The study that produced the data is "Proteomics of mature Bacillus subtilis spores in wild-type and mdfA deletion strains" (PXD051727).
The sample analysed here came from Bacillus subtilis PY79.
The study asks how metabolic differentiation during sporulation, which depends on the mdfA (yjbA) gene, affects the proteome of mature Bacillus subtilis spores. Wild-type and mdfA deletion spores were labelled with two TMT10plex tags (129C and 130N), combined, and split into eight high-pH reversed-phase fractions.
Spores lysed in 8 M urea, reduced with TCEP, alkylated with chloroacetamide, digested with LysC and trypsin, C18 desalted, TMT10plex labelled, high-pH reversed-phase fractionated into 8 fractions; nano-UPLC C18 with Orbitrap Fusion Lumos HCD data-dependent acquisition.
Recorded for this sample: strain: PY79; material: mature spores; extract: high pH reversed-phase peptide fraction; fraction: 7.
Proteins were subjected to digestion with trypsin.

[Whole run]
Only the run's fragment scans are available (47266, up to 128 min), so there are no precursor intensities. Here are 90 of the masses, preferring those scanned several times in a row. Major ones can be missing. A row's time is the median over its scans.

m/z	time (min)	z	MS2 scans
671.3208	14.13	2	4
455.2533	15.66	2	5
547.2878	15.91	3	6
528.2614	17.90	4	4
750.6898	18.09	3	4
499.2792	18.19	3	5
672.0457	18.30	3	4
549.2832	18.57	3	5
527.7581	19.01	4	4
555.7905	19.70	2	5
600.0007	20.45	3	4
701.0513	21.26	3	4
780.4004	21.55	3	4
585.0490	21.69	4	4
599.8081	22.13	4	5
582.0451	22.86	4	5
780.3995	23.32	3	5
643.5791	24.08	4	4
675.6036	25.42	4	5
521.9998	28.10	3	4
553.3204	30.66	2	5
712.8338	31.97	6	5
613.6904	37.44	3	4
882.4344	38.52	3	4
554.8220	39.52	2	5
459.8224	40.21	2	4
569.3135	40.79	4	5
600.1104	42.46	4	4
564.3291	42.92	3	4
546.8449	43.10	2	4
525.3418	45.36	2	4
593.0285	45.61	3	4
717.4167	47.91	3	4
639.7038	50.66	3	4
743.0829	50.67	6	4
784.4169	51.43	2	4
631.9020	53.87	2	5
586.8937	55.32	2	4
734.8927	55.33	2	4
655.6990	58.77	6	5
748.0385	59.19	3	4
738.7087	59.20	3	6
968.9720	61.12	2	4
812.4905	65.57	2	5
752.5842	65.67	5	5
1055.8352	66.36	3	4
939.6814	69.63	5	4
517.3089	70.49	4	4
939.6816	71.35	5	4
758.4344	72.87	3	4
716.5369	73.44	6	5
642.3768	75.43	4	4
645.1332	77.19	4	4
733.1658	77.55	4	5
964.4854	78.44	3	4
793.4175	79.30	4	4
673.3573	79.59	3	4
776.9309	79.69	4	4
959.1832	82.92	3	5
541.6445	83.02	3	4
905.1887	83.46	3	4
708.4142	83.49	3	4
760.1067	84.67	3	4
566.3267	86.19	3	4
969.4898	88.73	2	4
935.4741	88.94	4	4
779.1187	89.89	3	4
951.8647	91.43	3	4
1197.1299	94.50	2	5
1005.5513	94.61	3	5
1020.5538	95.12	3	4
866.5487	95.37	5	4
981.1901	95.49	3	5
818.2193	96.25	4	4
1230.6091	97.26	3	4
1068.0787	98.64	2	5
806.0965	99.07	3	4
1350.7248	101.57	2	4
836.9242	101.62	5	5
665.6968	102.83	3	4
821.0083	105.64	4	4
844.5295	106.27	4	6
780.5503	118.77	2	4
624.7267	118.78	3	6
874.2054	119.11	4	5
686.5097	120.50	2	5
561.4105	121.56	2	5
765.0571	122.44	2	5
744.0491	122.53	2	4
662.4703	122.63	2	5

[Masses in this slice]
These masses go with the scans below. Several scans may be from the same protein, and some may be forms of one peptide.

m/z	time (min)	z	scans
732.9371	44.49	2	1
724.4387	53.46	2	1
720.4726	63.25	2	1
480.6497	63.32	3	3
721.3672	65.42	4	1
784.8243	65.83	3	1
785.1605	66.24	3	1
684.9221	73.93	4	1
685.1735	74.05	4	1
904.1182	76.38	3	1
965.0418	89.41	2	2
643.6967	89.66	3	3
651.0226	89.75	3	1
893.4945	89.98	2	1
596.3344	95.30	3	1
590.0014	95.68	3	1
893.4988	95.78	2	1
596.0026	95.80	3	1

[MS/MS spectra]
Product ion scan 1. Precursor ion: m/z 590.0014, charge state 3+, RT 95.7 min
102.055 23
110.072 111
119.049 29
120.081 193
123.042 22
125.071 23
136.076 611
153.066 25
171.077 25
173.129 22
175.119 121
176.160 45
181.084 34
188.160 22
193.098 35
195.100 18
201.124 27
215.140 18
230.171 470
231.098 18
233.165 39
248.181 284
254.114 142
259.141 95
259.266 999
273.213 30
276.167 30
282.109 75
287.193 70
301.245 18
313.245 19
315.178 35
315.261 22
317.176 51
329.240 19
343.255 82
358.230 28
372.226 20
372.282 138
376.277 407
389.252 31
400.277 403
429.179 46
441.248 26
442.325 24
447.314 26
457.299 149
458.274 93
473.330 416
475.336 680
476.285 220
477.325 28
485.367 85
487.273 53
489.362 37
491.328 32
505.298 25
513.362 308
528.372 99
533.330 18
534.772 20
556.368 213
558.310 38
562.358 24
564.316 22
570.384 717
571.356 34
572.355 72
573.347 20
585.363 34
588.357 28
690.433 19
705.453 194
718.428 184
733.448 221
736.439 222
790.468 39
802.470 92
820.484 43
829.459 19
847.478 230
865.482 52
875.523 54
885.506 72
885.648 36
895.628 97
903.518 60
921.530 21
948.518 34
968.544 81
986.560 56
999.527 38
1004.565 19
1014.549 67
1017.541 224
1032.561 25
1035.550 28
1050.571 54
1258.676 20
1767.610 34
Best match: [TMT6plex]-GLIGYSTEFLS[Dehydrated]LTR [0.40]; else [TMT6plex]-GLIGYST[Dehydrated]EFLSLTR [0.35]; else [TMT6plex]-GLIGYSTE[Dehydrated]FLSLTR [0.10]; else another sequence or form [0.15]
The doubt is over which residue is modified.
Source protein: Large ribosomal subunit assembly factor BipA (bipA, O07631)
Annotation for the first candidate: E immonium 102.06, F immonium 120.08, Y immonium 136.08, y1 175.12, tag ion 230.17, y2-NH3 259.14, y2 276.17, b1 287.19, y3-NH3 372.23, a2 372.28, y3 389.25, b2 400.28, y4-NH3 441.25, y4 458.27, a3 485.37, b3 513.36, b4 570.38, y5 571.36, a5 705.45, y6 718.43, b5 733.45, b6-H2O 802.47, b6 820.48, y7-H2O 829.46, y7 847.48, b7-H2O 903.52, b7 921.53, y8 948.52, y9-H2O 1017.54, b8-H2O 1032.56, y9 1035.55, b8 1050.57

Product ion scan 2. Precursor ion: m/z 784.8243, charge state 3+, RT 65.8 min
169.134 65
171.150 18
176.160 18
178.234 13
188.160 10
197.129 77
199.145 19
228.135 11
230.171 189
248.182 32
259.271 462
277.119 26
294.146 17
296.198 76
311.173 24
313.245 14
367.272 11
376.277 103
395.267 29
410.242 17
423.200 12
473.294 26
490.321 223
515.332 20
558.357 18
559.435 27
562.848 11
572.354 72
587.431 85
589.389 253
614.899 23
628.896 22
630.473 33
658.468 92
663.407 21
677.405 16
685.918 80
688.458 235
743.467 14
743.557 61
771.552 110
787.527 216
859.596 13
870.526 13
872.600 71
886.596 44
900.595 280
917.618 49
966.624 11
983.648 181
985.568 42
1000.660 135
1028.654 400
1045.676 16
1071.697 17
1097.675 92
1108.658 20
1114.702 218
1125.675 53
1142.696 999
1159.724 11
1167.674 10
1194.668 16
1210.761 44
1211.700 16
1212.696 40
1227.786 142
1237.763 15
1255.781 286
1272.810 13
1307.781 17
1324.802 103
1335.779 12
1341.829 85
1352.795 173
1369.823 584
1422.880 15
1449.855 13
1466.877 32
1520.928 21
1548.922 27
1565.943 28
Best match: [TMT6plex]-K[TMT6plex]ALEQNLNPVVVVNK[TMT6plex] [0.99]
Source protein: Large ribosomal subunit assembly factor BipA (bipA, O07631)
Annotation: PV-CO internal 169.13, VV-CO internal 171.15, PV internal 197.13, VV internal 199.15, NL internal 228.14, tag ion 230.17, PVV internal 296.20, NPV internal 311.17, y1 376.28, PVVV internal 395.27, NPVV internal 410.24, y2-NH3 473.29, y2 490.32, a1 559.44, b6-H2O++ 562.85, b1 587.43, y3 589.39, a2 630.47, b2 658.47, y4 688.46, a3 743.56, b3 771.55, y5 787.53, a4 872.60, y6 886.60, b4 900.60, y7-NH3 966.62, y7 983.65, a5 1000.66, b5 1028.65, a6 1114.70, b6-NH3 1125.68, b6 1142.70, a7 1227.79, b7-H2O 1237.76, b7 1255.78, a8 1341.83, b8-NH3 1352.80, b8 1369.82, b9-NH3 1449.86, b9 1466.88, b10-NH3 1548.92, b10 1565.94

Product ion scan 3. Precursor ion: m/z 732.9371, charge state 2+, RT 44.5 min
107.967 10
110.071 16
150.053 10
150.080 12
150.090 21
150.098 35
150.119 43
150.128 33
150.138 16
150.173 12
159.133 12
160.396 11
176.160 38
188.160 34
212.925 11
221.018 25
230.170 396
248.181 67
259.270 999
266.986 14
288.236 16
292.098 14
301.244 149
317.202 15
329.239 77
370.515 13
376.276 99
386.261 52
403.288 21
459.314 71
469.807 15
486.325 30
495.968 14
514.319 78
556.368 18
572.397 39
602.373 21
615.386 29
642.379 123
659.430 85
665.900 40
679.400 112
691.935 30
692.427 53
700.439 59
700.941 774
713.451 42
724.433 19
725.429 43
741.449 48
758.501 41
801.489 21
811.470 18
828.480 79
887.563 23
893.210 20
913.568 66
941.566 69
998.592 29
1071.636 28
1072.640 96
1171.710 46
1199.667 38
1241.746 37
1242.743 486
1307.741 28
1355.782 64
Best match: [TMT6plex]-VGQQVSLM[Oxidation]K[TMT6plex] with an M+1 precursor [0.99]
Source protein: Large ribosomal subunit assembly factor BipA (bipA, O07631)
Annotation: tag ion 230.17, a1 301.24, b1 329.24, y1 376.28, b2 386.26, y2-CH4SO 459.31, a3 486.33, b3 514.32, y3-CH4SO 572.40, b4 642.38, y4-CH4SO 659.43, precursor-CH4SO++ 700.44, precursor-CH4SO++ iso1 700.94, a5 713.45, b5 741.45, y5-CH4SO 758.50, b6 828.48, a7 913.57, b7 941.57, y8-CH4SO 1071.64, y8-CH4SO iso1 1072.64

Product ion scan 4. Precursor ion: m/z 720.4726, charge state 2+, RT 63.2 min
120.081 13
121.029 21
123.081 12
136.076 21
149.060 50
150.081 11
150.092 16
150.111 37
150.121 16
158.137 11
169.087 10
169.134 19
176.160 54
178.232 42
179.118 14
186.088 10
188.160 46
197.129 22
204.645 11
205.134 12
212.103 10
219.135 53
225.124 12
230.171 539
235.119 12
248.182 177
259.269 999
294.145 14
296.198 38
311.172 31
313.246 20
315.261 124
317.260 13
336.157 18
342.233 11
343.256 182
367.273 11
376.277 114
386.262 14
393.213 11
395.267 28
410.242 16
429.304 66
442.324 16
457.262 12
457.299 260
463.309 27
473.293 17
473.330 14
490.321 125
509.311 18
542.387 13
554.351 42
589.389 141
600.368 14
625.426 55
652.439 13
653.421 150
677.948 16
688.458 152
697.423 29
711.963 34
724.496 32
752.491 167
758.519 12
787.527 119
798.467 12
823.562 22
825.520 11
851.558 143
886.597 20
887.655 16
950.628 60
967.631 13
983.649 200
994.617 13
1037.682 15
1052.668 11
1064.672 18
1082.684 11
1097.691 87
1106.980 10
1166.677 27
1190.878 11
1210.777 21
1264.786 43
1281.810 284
Relative to scan 2, this peptide measures about 912.52 Da lighter. The peaks in common include scan 2's y1, y2, y3, y4, y5, y6 and y7. Moved by the same mass: scan 2's b7 to 343.26 (b1 here), b8 to 457.30 (b2 here), b9 to 554.35 (b3 here), b10 to 653.42 (b4 here).
Best match: [TMT6plex]-LNPVVVVNK[TMT6plex] [0.99]
Source protein: Large ribosomal subunit assembly factor BipA (bipA, O07631)
Annotation: PV-CO internal 169.13, PV internal 197.13, NP internal 212.10, tag ion 230.17, PVV internal 296.20, NPV internal 311.17, a1 315.26, b1 343.26, y1 376.28, PVVV internal 395.27, NPVV internal 410.24, a2 429.30, b2 457.30, y2-NH3 473.29, y2 490.32, b3 554.35, y3 589.39, a4 625.43, b4 653.42, y4 688.46, precursor-NH3++ 711.96, a5 724.50, b5 752.49, y5 787.53, a6 823.56, b6 851.56, y6 886.60, b7 950.63, y7 983.65, b8 1064.67, y8 1097.69

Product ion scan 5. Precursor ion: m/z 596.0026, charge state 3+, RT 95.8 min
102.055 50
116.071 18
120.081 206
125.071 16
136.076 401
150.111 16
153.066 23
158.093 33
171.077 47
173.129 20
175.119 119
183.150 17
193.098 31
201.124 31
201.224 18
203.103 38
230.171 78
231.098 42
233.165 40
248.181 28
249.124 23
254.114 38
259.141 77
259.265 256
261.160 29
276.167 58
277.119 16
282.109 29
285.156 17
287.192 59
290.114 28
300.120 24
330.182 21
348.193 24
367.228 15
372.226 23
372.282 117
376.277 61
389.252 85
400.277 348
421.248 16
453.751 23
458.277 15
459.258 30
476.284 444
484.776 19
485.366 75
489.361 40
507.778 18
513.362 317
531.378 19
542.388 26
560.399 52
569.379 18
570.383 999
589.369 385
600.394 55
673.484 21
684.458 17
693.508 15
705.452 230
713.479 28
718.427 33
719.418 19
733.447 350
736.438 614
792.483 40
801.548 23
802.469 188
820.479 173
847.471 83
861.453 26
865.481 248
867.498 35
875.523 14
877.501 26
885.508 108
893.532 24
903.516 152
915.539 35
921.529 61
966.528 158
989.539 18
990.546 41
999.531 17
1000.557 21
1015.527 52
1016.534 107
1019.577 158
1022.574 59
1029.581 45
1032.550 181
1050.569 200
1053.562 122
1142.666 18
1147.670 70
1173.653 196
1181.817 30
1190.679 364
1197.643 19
Best match: [TMT6plex]-GLIGYSTEFLSLTR [0.99]
Source protein: Large ribosomal subunit assembly factor BipA (bipA, O07631)
Annotation: E immonium 102.06, F immonium 120.08, Y immonium 136.08, y1-NH3 158.09, LS-CO internal 173.13, y1 175.12, LS internal 201.12, TE-CO internal 203.10, tag ion 230.17, TE internal 231.10, FL-CO internal 233.17, EF-CO internal 249.12, y2-NH3 259.14, FL internal 261.16, y2 276.17, EF internal 277.12, b1 287.19, FLS-H2O internal 330.18, FLS internal 348.19, y3-NH3 372.23, a2 372.28, y3 389.25, b2 400.28, y4-H2O 458.28, y4-NH3 459.26, y4 476.28, a3 485.37, b3 513.36, a4 542.39, b4 570.38, y5 589.37, a5 705.45, y6-H2O 718.43, y6-NH3 719.42, b5 733.45, y6 736.44, a6 792.48, b6-H2O 802.47, b6 820.48, y7-H2O 847.47, y7 865.48, a7 893.53, b7-H2O 903.52, b7 921.53, y8 966.53, a8 1022.57, b8 1050.57, y9 1053.56, b9 1197.64

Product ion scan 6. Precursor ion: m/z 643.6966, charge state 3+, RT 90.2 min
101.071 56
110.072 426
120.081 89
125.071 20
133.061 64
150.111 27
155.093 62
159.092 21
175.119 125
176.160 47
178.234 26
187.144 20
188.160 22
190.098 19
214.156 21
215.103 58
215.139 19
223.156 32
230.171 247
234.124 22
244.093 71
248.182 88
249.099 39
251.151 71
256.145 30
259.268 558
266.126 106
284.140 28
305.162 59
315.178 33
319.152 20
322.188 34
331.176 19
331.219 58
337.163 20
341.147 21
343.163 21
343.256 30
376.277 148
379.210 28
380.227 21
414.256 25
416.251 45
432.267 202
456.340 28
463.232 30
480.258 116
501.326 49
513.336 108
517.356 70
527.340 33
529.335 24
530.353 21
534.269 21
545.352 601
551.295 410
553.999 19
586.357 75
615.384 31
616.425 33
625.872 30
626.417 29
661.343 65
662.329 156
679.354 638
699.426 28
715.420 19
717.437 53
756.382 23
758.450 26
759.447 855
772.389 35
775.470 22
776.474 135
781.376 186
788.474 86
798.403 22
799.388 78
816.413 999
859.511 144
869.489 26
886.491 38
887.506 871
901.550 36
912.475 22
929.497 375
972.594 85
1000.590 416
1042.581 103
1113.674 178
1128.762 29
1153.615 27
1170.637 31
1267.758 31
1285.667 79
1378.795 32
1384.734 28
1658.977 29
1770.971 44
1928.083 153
Best match: [TMT6plex]-TTLVDQLLHQAGTFR [0.99]
Source protein: Large ribosomal subunit assembly factor BipA (bipA, O07631)
Annotation: Q immonium 101.07, H immonium 110.07, F immonium 120.08, y1 175.12, TL-CO internal 187.14, VD internal 215.10, TL internal 215.14, LH-CO internal 223.16, tag ion 230.17, DQ internal 244.09, LH internal 251.15, HQ internal 266.13, y2-NH3 305.16, y2 322.19, y6-H2O++ 331.18, b1 331.22, HQA internal 337.16, VDQ internal 343.16, LHQ internal 379.21, b2-H2O 414.26, b2 432.27, y4-NH3 463.23, y4 480.26, a3 517.36, b3-H2O 527.34, y5-NH3 534.27, b3 545.35, y5 551.30, b9++ 625.87, y6-H2O 661.34, y6-NH3 662.33, y6 679.35, b5 759.45, y7-H2O 798.40, y7-NH3 799.39, y7 816.41, a6 859.51, b6-H2O 869.49, b6 887.51, y8-NH3 912.48, y8 929.50, a7 972.59, b7 1000.59, y9 1042.58, b8 1113.67, y10-NH3 1153.62, y10 1170.64, y11 1285.67, b10 1378.80, y12 1384.73

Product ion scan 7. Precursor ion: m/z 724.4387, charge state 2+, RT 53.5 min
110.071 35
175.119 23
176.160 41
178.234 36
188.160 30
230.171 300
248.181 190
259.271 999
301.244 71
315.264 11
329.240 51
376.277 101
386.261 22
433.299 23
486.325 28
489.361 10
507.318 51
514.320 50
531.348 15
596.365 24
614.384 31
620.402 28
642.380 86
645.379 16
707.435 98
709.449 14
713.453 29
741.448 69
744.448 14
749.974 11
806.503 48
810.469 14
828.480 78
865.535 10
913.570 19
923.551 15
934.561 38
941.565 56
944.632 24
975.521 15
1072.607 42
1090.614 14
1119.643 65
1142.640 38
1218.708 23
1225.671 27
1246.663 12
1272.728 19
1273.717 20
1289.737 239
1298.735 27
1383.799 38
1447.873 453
Best match: [TMT6plex]-VGQQVSLMK[TMT6plex] [0.99]
Source protein: Large ribosomal subunit assembly factor BipA (bipA, O07631)
Annotation: tag ion 230.17, a1 301.24, b1 329.24, y1 376.28, b2 386.26, a3 486.33, y2 507.32, b3 514.32, a4 614.38, y3 620.40, b4 642.38, y4 707.44, a5 713.45, b5 741.45, y5 806.50, b6-H2O 810.47, b6 828.48, a7 913.57, b7-H2O 923.55, y6 934.56, b7 941.57, b8 1072.61, y8 1119.64, precursor 1447.87

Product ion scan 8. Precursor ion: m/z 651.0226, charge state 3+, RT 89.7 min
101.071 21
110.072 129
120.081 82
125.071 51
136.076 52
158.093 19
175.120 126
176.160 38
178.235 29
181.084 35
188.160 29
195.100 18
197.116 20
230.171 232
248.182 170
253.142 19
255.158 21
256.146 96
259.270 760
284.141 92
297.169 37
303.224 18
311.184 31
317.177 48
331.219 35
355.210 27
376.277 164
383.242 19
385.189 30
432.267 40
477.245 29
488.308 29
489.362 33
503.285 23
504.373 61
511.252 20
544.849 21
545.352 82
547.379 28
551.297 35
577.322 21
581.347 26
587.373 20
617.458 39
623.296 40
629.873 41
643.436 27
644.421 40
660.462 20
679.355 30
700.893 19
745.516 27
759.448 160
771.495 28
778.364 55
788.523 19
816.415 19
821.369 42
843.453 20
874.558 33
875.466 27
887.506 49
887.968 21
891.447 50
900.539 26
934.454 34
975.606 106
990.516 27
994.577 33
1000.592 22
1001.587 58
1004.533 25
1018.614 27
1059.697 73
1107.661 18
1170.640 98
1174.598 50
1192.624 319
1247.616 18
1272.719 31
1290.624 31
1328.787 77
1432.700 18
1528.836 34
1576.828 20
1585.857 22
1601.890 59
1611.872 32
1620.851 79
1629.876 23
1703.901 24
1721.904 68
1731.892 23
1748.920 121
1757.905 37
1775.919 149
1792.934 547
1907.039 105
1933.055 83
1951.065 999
Best match: unassigned

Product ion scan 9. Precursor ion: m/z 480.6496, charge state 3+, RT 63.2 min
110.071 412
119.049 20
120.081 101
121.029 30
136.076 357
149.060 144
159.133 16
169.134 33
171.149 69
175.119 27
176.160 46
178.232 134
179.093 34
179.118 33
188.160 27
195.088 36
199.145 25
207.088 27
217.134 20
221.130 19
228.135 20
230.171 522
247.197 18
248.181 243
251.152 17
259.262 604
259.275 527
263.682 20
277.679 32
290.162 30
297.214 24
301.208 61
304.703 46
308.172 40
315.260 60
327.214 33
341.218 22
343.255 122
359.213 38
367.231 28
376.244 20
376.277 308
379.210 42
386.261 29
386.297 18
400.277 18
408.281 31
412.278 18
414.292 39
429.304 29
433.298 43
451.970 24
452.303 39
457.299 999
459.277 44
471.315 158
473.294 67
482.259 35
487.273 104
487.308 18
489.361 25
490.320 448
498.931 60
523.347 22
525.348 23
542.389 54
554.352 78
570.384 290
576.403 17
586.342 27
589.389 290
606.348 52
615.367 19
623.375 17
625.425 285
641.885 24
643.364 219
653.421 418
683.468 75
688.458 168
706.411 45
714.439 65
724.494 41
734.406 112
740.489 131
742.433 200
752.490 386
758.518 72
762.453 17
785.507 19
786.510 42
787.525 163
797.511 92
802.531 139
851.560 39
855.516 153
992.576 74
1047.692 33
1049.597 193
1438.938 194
The same neutral mass as scan 4, at another charge and at about the same time. Shared peaks include scan 4's b4, b5, b6, y1, y2, y3, y4 and y5.
Best match: [TMT6plex]-LNPVVVVNK[TMT6plex] [0.99]
Source protein: Large ribosomal subunit assembly factor BipA (bipA, O07631)
Annotation: tag ion 230.17, a1 315.26, b1 343.26, y1 376.28, a2 429.30, b2 457.30, y2-NH3 473.29, y2 490.32, b3 554.35, y3 589.39, a4 625.43, b4 653.42, y4 688.46, a5 724.49, b5 752.49, y5 787.53, b6 851.56

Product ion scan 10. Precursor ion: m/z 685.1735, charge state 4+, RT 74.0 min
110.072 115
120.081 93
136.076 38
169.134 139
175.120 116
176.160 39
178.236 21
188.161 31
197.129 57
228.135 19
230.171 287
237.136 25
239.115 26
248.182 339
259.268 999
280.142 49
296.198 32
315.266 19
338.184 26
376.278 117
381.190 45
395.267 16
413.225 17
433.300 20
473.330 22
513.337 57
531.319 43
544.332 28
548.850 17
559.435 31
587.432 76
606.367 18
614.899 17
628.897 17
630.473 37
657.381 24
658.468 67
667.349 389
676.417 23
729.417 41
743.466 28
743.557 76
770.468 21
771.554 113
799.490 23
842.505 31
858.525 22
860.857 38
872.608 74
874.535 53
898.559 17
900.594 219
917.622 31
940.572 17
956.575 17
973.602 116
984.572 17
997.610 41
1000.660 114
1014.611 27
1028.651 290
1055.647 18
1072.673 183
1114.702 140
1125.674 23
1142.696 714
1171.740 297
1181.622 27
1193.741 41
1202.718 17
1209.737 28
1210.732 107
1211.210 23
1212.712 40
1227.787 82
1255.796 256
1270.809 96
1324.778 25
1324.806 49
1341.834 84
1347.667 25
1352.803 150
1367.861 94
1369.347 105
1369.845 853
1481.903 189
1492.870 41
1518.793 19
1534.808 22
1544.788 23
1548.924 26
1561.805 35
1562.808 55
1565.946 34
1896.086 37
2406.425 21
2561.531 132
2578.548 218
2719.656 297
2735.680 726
Best match: [TMT6plex]-K[TMT6plex]ALEQNLNPVVVVNK[TMT6plex]IDR with an M+1 precursor [0.99]
Source protein: Large ribosomal subunit assembly factor BipA (bipA, O07631)
Annotation: PV-CO internal 169.13, y1 175.12, PV internal 197.13, NL internal 228.14, tag ion 230.17, PVV internal 296.20, PVVV internal 395.27, a1 559.44, b1 587.43, a2 630.47, b2 658.47, b8-H2O++ 676.42, y4-NH3 743.47, a3 743.56, b3 771.55, y5 874.54, b4 900.59, y6-NH3 956.58, y6 973.60, a5 1000.66, b5 1028.65, y7-NH3 1055.65, y7 1072.67, a6 1114.70, b6-NH3 1125.67, b6 1142.70, y8 1171.74, y9 1270.81, b8-NH3 1352.80, y10 1367.86, y11 1481.90, b10-NH3 1548.92, b10 1565.95

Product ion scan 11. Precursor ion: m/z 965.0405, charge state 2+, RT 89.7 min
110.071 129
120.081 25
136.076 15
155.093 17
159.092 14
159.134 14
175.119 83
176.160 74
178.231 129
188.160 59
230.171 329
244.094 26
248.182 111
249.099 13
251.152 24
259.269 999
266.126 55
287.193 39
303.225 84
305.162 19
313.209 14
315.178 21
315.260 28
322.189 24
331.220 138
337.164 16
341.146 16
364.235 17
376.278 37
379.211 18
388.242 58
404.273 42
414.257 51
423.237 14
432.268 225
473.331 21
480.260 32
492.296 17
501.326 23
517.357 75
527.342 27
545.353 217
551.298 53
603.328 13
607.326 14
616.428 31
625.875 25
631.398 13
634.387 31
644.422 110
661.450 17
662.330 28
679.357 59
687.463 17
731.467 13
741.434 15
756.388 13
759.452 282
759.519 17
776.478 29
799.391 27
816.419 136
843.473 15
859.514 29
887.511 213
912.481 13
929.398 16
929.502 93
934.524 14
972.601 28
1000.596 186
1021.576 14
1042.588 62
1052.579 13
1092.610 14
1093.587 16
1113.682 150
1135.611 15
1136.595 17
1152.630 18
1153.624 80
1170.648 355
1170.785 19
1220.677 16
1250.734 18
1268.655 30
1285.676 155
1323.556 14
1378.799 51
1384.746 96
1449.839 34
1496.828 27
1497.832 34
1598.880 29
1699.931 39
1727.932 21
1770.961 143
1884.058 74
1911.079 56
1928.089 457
The same neutral mass as scan 6, in a different charge state and at about the same time. The peaks in common include scan 6's y5, y6, y7, y8, y9, y10, y11 and y12.
Best match: [TMT6plex]-TTLVDQLLHQAGTFR [0.99]
Source protein: Large ribosomal subunit assembly factor BipA (bipA, O07631)
Annotation: H immonium 110.07, F immonium 120.08, y1 175.12, tag ion 230.17, DQ internal 244.09, LH internal 251.15, HQ internal 266.13, a1 303.23, y2-NH3 305.16, y2 322.19, b1 331.22, HQA internal 337.16, LLH internal 364.24, LHQ internal 379.21, a2 404.27, b2-H2O 414.26, y3 423.24, b2 432.27, y4 480.26, QLLH internal 492.30, a3 517.36, b3-H2O 527.34, b3 545.35, y5 551.30, a4 616.43, b9++ 625.88, b4 644.42, y6-NH3 662.33, y6 679.36, b5-H2O 741.43, b5 759.45, y7-NH3 799.39, y7 816.42, a6 859.51, b6 887.51, y8-NH3 912.48, y8 929.50, a7 972.60, b7 1000.60, y9 1042.59, b8 1113.68, y10-H2O 1152.63, y10-NH3 1153.62, y10 1170.65, b9 1250.73, y11-NH3 1268.66, y11 1285.68, b10 1378.80, y12 1384.75, b11 1449.84, y13 1497.83, y14 1598.88

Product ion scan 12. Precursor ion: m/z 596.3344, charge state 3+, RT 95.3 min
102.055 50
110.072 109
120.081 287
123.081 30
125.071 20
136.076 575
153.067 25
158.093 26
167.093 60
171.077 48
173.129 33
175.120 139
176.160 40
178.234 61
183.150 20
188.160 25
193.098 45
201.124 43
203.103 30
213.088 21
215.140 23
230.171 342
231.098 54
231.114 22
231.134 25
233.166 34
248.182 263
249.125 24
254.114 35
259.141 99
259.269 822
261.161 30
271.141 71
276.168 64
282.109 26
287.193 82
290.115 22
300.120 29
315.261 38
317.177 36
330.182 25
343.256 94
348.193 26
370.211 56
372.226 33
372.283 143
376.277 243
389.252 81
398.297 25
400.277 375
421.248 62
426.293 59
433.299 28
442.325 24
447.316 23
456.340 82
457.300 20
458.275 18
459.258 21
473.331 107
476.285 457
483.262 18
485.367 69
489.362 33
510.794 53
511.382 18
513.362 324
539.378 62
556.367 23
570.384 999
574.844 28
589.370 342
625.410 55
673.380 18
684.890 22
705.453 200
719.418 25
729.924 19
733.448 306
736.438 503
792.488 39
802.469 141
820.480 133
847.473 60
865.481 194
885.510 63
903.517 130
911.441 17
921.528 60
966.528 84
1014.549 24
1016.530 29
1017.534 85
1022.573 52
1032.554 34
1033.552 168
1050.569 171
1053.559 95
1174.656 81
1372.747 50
Best match: [TMT6plex]-GLIGYSTEFLSLTR with an M+1 precursor [0.99]
Source protein: Large ribosomal subunit assembly factor BipA (bipA, O07631)
Annotation: E immonium 102.06, F immonium 120.08, Y immonium 136.08, y1-NH3 158.09, LS-CO internal 173.13, y1 175.12, LS internal 201.12, TE-CO internal 203.10, TE-H2O internal 213.09, LT internal 215.14, tag ion 230.17, TE internal 231.10, FL-CO internal 233.17, y2-NH3 259.14, FL internal 261.16, y2 276.17, b1 287.19, FLS-H2O internal 330.18, FLS internal 348.19, y3-NH3 372.23, a2 372.28, y3 389.25, b2 400.28, y4-H2O 458.28, y4-NH3 459.26, y4 476.29, a3 485.37, b3 513.36, b4 570.38, y5 589.37, a5 705.45, y6-NH3 719.42, b5 733.45, y6 736.44, a6 792.49, b6-H2O 802.47, b6 820.48, y7-H2O 847.47, y7 865.48, b7-H2O 903.52, b7 921.53, y8 966.53, a8 1022.57, b8-H2O 1032.55, b8-H2O iso1 1033.55, b8 1050.57, y9 1053.56

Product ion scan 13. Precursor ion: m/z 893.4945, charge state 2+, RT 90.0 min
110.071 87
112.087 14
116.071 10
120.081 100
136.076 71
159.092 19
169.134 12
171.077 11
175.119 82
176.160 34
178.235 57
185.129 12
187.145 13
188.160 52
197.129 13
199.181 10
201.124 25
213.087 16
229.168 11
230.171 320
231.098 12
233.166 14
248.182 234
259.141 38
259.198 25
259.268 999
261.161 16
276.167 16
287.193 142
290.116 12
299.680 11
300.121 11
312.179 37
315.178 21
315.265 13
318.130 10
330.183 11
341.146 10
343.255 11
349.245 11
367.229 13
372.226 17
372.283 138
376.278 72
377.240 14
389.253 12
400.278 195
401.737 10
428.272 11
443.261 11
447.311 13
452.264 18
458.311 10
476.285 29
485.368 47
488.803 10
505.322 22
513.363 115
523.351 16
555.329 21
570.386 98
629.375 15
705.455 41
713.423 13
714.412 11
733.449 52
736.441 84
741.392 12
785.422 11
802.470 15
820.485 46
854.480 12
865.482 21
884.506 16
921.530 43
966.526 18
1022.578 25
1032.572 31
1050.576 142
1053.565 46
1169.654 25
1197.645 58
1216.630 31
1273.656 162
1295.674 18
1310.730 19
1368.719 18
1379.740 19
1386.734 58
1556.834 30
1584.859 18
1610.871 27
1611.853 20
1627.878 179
Same neutral mass as scan 5, in a different charge state, but 6 min earlier. Shared peaks include scan 5's y1, y2, y3, y4, y6, y7, y8 and y9.
Best match: [TMT6plex]-GLIGYSTEFLSLTR [0.90]
Source protein: Large ribosomal subunit assembly factor BipA (bipA, O07631)
Annotation: R-NH3 immonium 112.09, F immonium 120.08, Y immonium 136.08, y1 175.12, LS internal 201.12, TE-H2O internal 213.09, tag ion 230.17, TE internal 231.10, FL-CO internal 233.17, y2-NH3 259.14, a1 259.20, FL internal 261.16, y2 276.17, b1 287.19, STE-H2O internal 300.12, STE internal 318.13, y3-NH3 372.23, a2 372.28, y3 389.25, b2 400.28, y4 476.29, a3 485.37, b3 513.36, b4 570.39, a5 705.46, b5 733.45, y6 736.44, b6-H2O 802.47, b6 820.49, y7 865.48, precursor-H2O++ 884.51, b7 921.53, y8 966.53, a8 1022.58, b8-H2O 1032.57, b8 1050.58, y9 1053.57, a9 1169.65, b9 1197.65, y10 1216.63, y11 1273.66, b10 1310.73, y12-H2O 1368.72, b11-H2O 1379.74, y12 1386.73

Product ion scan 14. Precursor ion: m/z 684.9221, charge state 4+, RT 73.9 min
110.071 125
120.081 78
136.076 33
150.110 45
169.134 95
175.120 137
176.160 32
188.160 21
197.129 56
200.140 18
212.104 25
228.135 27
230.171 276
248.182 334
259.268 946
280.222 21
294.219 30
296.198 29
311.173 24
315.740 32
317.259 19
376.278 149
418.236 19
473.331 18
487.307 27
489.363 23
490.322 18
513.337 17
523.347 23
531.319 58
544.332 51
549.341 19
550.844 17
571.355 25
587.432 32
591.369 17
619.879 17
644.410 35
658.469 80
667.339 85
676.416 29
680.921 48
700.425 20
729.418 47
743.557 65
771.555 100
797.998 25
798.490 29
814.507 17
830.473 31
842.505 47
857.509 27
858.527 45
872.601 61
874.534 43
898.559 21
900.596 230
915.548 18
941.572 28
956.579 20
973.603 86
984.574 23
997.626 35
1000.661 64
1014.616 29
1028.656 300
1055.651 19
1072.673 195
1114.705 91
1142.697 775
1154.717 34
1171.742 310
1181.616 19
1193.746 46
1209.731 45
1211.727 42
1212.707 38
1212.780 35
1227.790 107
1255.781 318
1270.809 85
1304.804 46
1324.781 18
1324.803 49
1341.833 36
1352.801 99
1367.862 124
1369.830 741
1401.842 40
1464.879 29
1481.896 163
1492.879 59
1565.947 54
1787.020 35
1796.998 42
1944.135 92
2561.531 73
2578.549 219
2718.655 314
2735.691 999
Against scan 2, this peptide measures about 384.21 Da heavier. Shared peaks include scan 2's b2, b3, b4, b5, b6, b7, b8 and b10. Moved by the same mass: scan 2's y2 to 874.53 (y5 here), y3 to 973.60 (y6 here), y4 to 1072.67 (y7 here), y5 to 1171.74 (y8 here), y6 to 1270.81 (y9 here).
Best match: [TMT6plex]-K[TMT6plex]ALEQNLNPVVVVNK[TMT6plex]IDR [0.99]
Source protein: Large ribosomal subunit assembly factor BipA (bipA, O07631)
Annotation: PV-CO internal 169.13, y1 175.12, PV internal 197.13, NL-CO internal 200.14, NP internal 212.10, NL internal 228.14, tag ion 230.17, b1++ 294.22, PVV internal 296.20, NPV internal 311.17, y6++ 487.31, b1 587.43, b7-NH3++ 619.88, b2 658.47, b8-H2O++ 676.42, NK[TMT6plex]ID internal 700.43, a3 743.56, b3 771.56, y12++ 798.00, y5-NH3 857.51, a4 872.60, y5 874.53, b4 900.60, y6-NH3 956.58, y6 973.60, a5 1000.66, b5 1028.66, y7-NH3 1055.65, y7 1072.67, a6 1114.71, b6 1142.70, y8-NH3 1154.72, y8 1171.74, a7 1227.79, b7 1255.78, y9 1270.81, a8 1341.83, b8-NH3 1352.80, y10 1367.86, b8 1369.83, y11-NH3 1464.88, y11 1481.90, b10 1565.95

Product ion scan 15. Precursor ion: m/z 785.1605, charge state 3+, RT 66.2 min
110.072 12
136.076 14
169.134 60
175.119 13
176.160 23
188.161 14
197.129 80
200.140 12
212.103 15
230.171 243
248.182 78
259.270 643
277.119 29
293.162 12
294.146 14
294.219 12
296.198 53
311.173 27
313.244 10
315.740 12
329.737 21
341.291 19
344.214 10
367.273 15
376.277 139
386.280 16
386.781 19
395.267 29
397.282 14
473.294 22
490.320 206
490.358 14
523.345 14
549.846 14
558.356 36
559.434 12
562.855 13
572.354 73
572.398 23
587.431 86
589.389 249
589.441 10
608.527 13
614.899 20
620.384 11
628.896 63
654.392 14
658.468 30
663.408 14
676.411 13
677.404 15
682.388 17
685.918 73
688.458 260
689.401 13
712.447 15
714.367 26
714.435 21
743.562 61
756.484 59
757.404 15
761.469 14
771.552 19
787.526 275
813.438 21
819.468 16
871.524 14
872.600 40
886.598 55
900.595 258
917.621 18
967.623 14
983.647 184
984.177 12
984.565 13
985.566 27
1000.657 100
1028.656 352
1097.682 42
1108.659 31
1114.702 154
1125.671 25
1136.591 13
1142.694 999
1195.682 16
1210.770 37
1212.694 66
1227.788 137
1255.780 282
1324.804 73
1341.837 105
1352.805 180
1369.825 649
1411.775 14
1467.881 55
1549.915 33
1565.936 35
Best match: [TMT6plex]-K[TMT6plex]ALEQNLNPVVVVNK[TMT6plex] with an M+1 precursor [0.99]
Source protein: Large ribosomal subunit assembly factor BipA (bipA, O07631)
Annotation: PV-CO internal 169.13, PV internal 197.13, NP internal 212.10, tag ion 230.17, b1++ 294.22, PVV internal 296.20, NPV internal 311.17, b2++ 329.74, y1 376.28, b3++ 386.28, b3++ iso1 386.78, PVVV internal 395.27, VVVV internal 397.28, y2-NH3 473.29, y2 490.32, a1 559.43, b1 587.43, y3 589.39, b2 658.47, b8-H2O++ 676.41, y4 688.46, a3 743.56, b3 771.55, y5 787.53, a4 872.60, y6 886.60, b4 900.60, y7 983.65, a5 1000.66, b5 1028.66, y8 1097.68, a6 1114.70, b6-NH3 1125.67, b6 1142.69, y9 1210.77, a7 1227.79, b7 1255.78, a8 1341.84, b8-NH3 1352.81, b8 1369.83, b10 1565.94

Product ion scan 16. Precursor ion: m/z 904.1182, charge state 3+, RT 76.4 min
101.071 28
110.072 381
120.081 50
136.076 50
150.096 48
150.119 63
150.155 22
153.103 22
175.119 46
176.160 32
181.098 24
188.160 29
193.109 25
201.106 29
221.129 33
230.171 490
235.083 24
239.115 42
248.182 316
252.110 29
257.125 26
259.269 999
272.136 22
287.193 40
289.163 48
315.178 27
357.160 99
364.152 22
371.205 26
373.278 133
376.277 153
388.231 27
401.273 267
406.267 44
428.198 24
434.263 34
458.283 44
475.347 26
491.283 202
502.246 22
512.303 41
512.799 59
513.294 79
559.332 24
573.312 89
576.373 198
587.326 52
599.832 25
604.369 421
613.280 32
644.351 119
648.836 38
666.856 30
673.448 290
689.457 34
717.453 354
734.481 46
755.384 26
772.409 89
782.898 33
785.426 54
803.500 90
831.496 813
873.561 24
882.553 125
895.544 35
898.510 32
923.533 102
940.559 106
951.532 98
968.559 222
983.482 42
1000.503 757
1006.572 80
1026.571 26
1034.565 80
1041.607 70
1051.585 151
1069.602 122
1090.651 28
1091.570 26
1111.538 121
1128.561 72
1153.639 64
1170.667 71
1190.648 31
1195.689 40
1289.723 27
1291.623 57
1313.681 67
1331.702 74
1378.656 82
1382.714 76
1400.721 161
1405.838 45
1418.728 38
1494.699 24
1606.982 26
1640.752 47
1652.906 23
Best match: [TMT6plex]-GFGILNHTFDSYQPMQAGQVGGR with an M+1 precursor [0.99]
Source protein: Large ribosomal subunit assembly factor BipA (bipA, O07631)
Annotation: Q immonium 101.07, H immonium 110.07, F immonium 120.08, Y immonium 136.08, y1 175.12, tag ion 230.17, HT internal 239.12, NH internal 252.11, QAG internal 257.13, y3-NH3 272.14, b1 287.19, y3 289.16, QPM internal 357.16, TFD internal 364.15, y4-NH3 371.21, y4 388.23, a2 406.27, PMQA internal 428.20, b2 434.26, b3 491.28, y6 573.31, a4 576.37, b9-H2O++ 599.83, b4 604.37, PMQAGQ internal 613.28, y7 644.35, a5 689.46, b5 717.45, y8-NH3 755.38, y8 772.41, a6 803.50, b6 831.50, a7 940.56, b7-NH3 951.53, b7 968.56, y10-NH3 983.48, y10 1000.50, a8 1041.61, b8-H2O 1051.59, b8 1069.60, y11-NH3 1111.54, y11 1128.56, y12 1291.62, b10-H2O 1313.68, b10 1331.70, y13 1378.66, b11-H2O 1400.72, b11 1418.73, y15 1640.75

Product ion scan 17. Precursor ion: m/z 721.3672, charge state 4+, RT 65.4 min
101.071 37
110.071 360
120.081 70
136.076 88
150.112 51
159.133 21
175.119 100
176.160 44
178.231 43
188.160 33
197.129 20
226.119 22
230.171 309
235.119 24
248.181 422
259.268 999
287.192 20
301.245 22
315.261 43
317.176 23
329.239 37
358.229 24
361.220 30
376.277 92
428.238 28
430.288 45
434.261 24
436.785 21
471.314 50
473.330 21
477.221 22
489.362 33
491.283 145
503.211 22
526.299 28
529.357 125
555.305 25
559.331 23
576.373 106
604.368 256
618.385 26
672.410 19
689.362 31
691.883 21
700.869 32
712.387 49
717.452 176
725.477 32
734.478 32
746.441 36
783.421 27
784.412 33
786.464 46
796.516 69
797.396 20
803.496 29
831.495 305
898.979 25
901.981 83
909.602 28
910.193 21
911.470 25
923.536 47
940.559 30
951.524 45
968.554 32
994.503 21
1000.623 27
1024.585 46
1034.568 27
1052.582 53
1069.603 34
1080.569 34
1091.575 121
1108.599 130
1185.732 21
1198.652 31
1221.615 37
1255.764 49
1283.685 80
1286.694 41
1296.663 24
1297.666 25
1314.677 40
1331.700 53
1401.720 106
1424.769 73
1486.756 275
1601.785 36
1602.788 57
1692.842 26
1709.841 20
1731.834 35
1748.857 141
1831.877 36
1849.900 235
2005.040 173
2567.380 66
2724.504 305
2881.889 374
Best match: [TMT6plex]-GFGILNHTFDSYQPM[Oxidation]QAGQVGGRR with an M+1 precursor [0.90]
Source protein: Large ribosomal subunit assembly factor BipA (bipA, O07631)
Annotation: Q immonium 101.07, H immonium 110.07, F immonium 120.08, Y immonium 136.08, y1 175.12, tag ion 230.17, b1 287.19, y4-NH3 428.24, b2 434.26, b3 491.28, b8-H2O++ 526.30, a4 576.37, b4 604.37, b11-H2O++ 700.87, y7-NH3 712.39, b5 717.45, y8-NH3 783.42, a6 803.50, b6 831.50, a7 940.56, b7-NH3 951.52, b7 968.55, b8-NH3 1052.58, b8 1069.60, y11-CH4SO 1108.60, b9-H2O 1198.65, b10-NH3 1314.68, b10 1331.70, y14-CH4SO 1486.76, y15-CH4SO 1601.79, y15-CH4SO iso1 1602.79, b13-NH3 1692.84, b13 1709.84, y16-CH4SO 1748.86, y17-CH4SO 1849.90

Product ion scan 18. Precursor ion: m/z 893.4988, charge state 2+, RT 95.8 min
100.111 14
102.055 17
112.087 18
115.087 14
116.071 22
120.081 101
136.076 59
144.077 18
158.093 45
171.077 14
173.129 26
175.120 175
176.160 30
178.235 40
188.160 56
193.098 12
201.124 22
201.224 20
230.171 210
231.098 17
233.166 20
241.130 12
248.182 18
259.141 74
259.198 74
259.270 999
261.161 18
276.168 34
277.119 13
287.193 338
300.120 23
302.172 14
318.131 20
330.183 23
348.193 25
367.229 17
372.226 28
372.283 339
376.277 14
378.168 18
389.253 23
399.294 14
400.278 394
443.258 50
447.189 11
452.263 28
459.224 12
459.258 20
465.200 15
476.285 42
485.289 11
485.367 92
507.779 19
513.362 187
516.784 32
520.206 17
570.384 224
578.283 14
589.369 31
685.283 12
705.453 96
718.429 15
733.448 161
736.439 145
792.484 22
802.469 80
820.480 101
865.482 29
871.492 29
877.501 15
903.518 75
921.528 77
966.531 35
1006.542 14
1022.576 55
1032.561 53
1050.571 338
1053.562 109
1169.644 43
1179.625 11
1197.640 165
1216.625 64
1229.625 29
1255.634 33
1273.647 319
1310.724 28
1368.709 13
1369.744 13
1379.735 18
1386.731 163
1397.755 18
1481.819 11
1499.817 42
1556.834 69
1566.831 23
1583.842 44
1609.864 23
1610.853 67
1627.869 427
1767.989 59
The same neutral mass as scan 5, at another charge and at about the same time. Recurring here: that scan's y2, y3, y4, y5, y6, y7, y8 and y9.
Best match: [TMT6plex]-GLIGYSTEFLSLTR [0.99]
Source protein: Large ribosomal subunit assembly factor BipA (bipA, O07631)
Annotation: E immonium 102.06, R-NH3 immonium 112.09, F immonium 120.08, Y immonium 136.08, y1-NH3 158.09, LS-CO internal 173.13, y1 175.12, LS internal 201.12, tag ion 230.17, TE internal 231.10, FL-CO internal 233.17, y2-NH3 259.14, a1 259.20, FL internal 261.16, y2 276.17, EF internal 277.12, b1 287.19, STE-H2O internal 300.12, SLT internal 302.17, STE internal 318.13, FLS-H2O internal 330.18, FLS internal 348.19, y3-NH3 372.23, a2 372.28, TEF internal 378.17, y3 389.25, b2 400.28, y4-NH3 459.26, STEF internal 465.20, y4 476.29, a3 485.37, b3 513.36, b4 570.38, y5 589.37, a5 705.45, y6-H2O 718.43, b5 733.45, y6 736.44, a6 792.48, b6-H2O 802.47, b6 820.48, y7 865.48, b7-H2O 903.52, b7 921.53, y8 966.53, a8 1022.58, b8-H2O 1032.56, b8 1050.57, y9 1053.56, a9 1169.64, b9-H2O 1179.63, b9 1197.64, y10 1216.63, y11-H2O 1255.63, y11 1273.65, b10 1310.72, b11-H2O 1379.74, y12 1386.73, b11 1397.76, y13 1499.82

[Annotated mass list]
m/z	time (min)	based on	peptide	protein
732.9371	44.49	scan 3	[TMT6plex]-VGQQVSLM[Oxidation]K[TMT6plex] with an M+1 precursor	bipA
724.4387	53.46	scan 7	[TMT6plex]-VGQQVSLMK[TMT6plex]	bipA
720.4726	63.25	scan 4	[TMT6plex]-LNPVVVVNK[TMT6plex]	bipA
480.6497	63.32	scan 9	[TMT6plex]-LNPVVVVNK[TMT6plex]	bipA
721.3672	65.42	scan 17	[TMT6plex]-GFGILNHTFDSYQPM[Oxidation]QAGQVGGRR with an M+1 precursor	bipA
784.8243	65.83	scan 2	[TMT6plex]-K[TMT6plex]ALEQNLNPVVVVNK[TMT6plex]	bipA
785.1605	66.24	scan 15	[TMT6plex]-K[TMT6plex]ALEQNLNPVVVVNK[TMT6plex] with an M+1 precursor	bipA
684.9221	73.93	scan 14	[TMT6plex]-K[TMT6plex]ALEQNLNPVVVVNK[TMT6plex]IDR	bipA
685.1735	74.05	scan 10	[TMT6plex]-K[TMT6plex]ALEQNLNPVVVVNK[TMT6plex]IDR with an M+1 precursor	bipA
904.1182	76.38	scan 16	[TMT6plex]-GFGILNHTFDSYQPMQAGQVGGR with an M+1 precursor	bipA
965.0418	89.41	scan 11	[TMT6plex]-TTLVDQLLHQAGTFR	bipA
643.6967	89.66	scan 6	[TMT6plex]-TTLVDQLLHQAGTFR	bipA
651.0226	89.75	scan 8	no label	-
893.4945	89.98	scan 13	[TMT6plex]-GLIGYSTEFLSLTR	bipA
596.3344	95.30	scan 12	[TMT6plex]-GLIGYSTEFLSLTR with an M+1 precursor	bipA
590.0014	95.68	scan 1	[TMT6plex]-GLIGYSTEFLS[Dehydrated]LTR (site uncertain)	bipA
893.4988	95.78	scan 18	[TMT6plex]-GLIGYSTEFLSLTR	bipA
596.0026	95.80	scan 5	[TMT6plex]-GLIGYSTEFLSLTR	bipA

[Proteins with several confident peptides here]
- Scans 1, 2, 3, 4, 5, 6, 7, 9, 10, 11, 12, 13, 14, 15, 16, 17 and 18: 8 peptides of Large ribosomal subunit assembly factor BipA (bipA, O07631). These scans cover residues 21-35, 117-134, 235-243 and 449-486 of its 612 residues.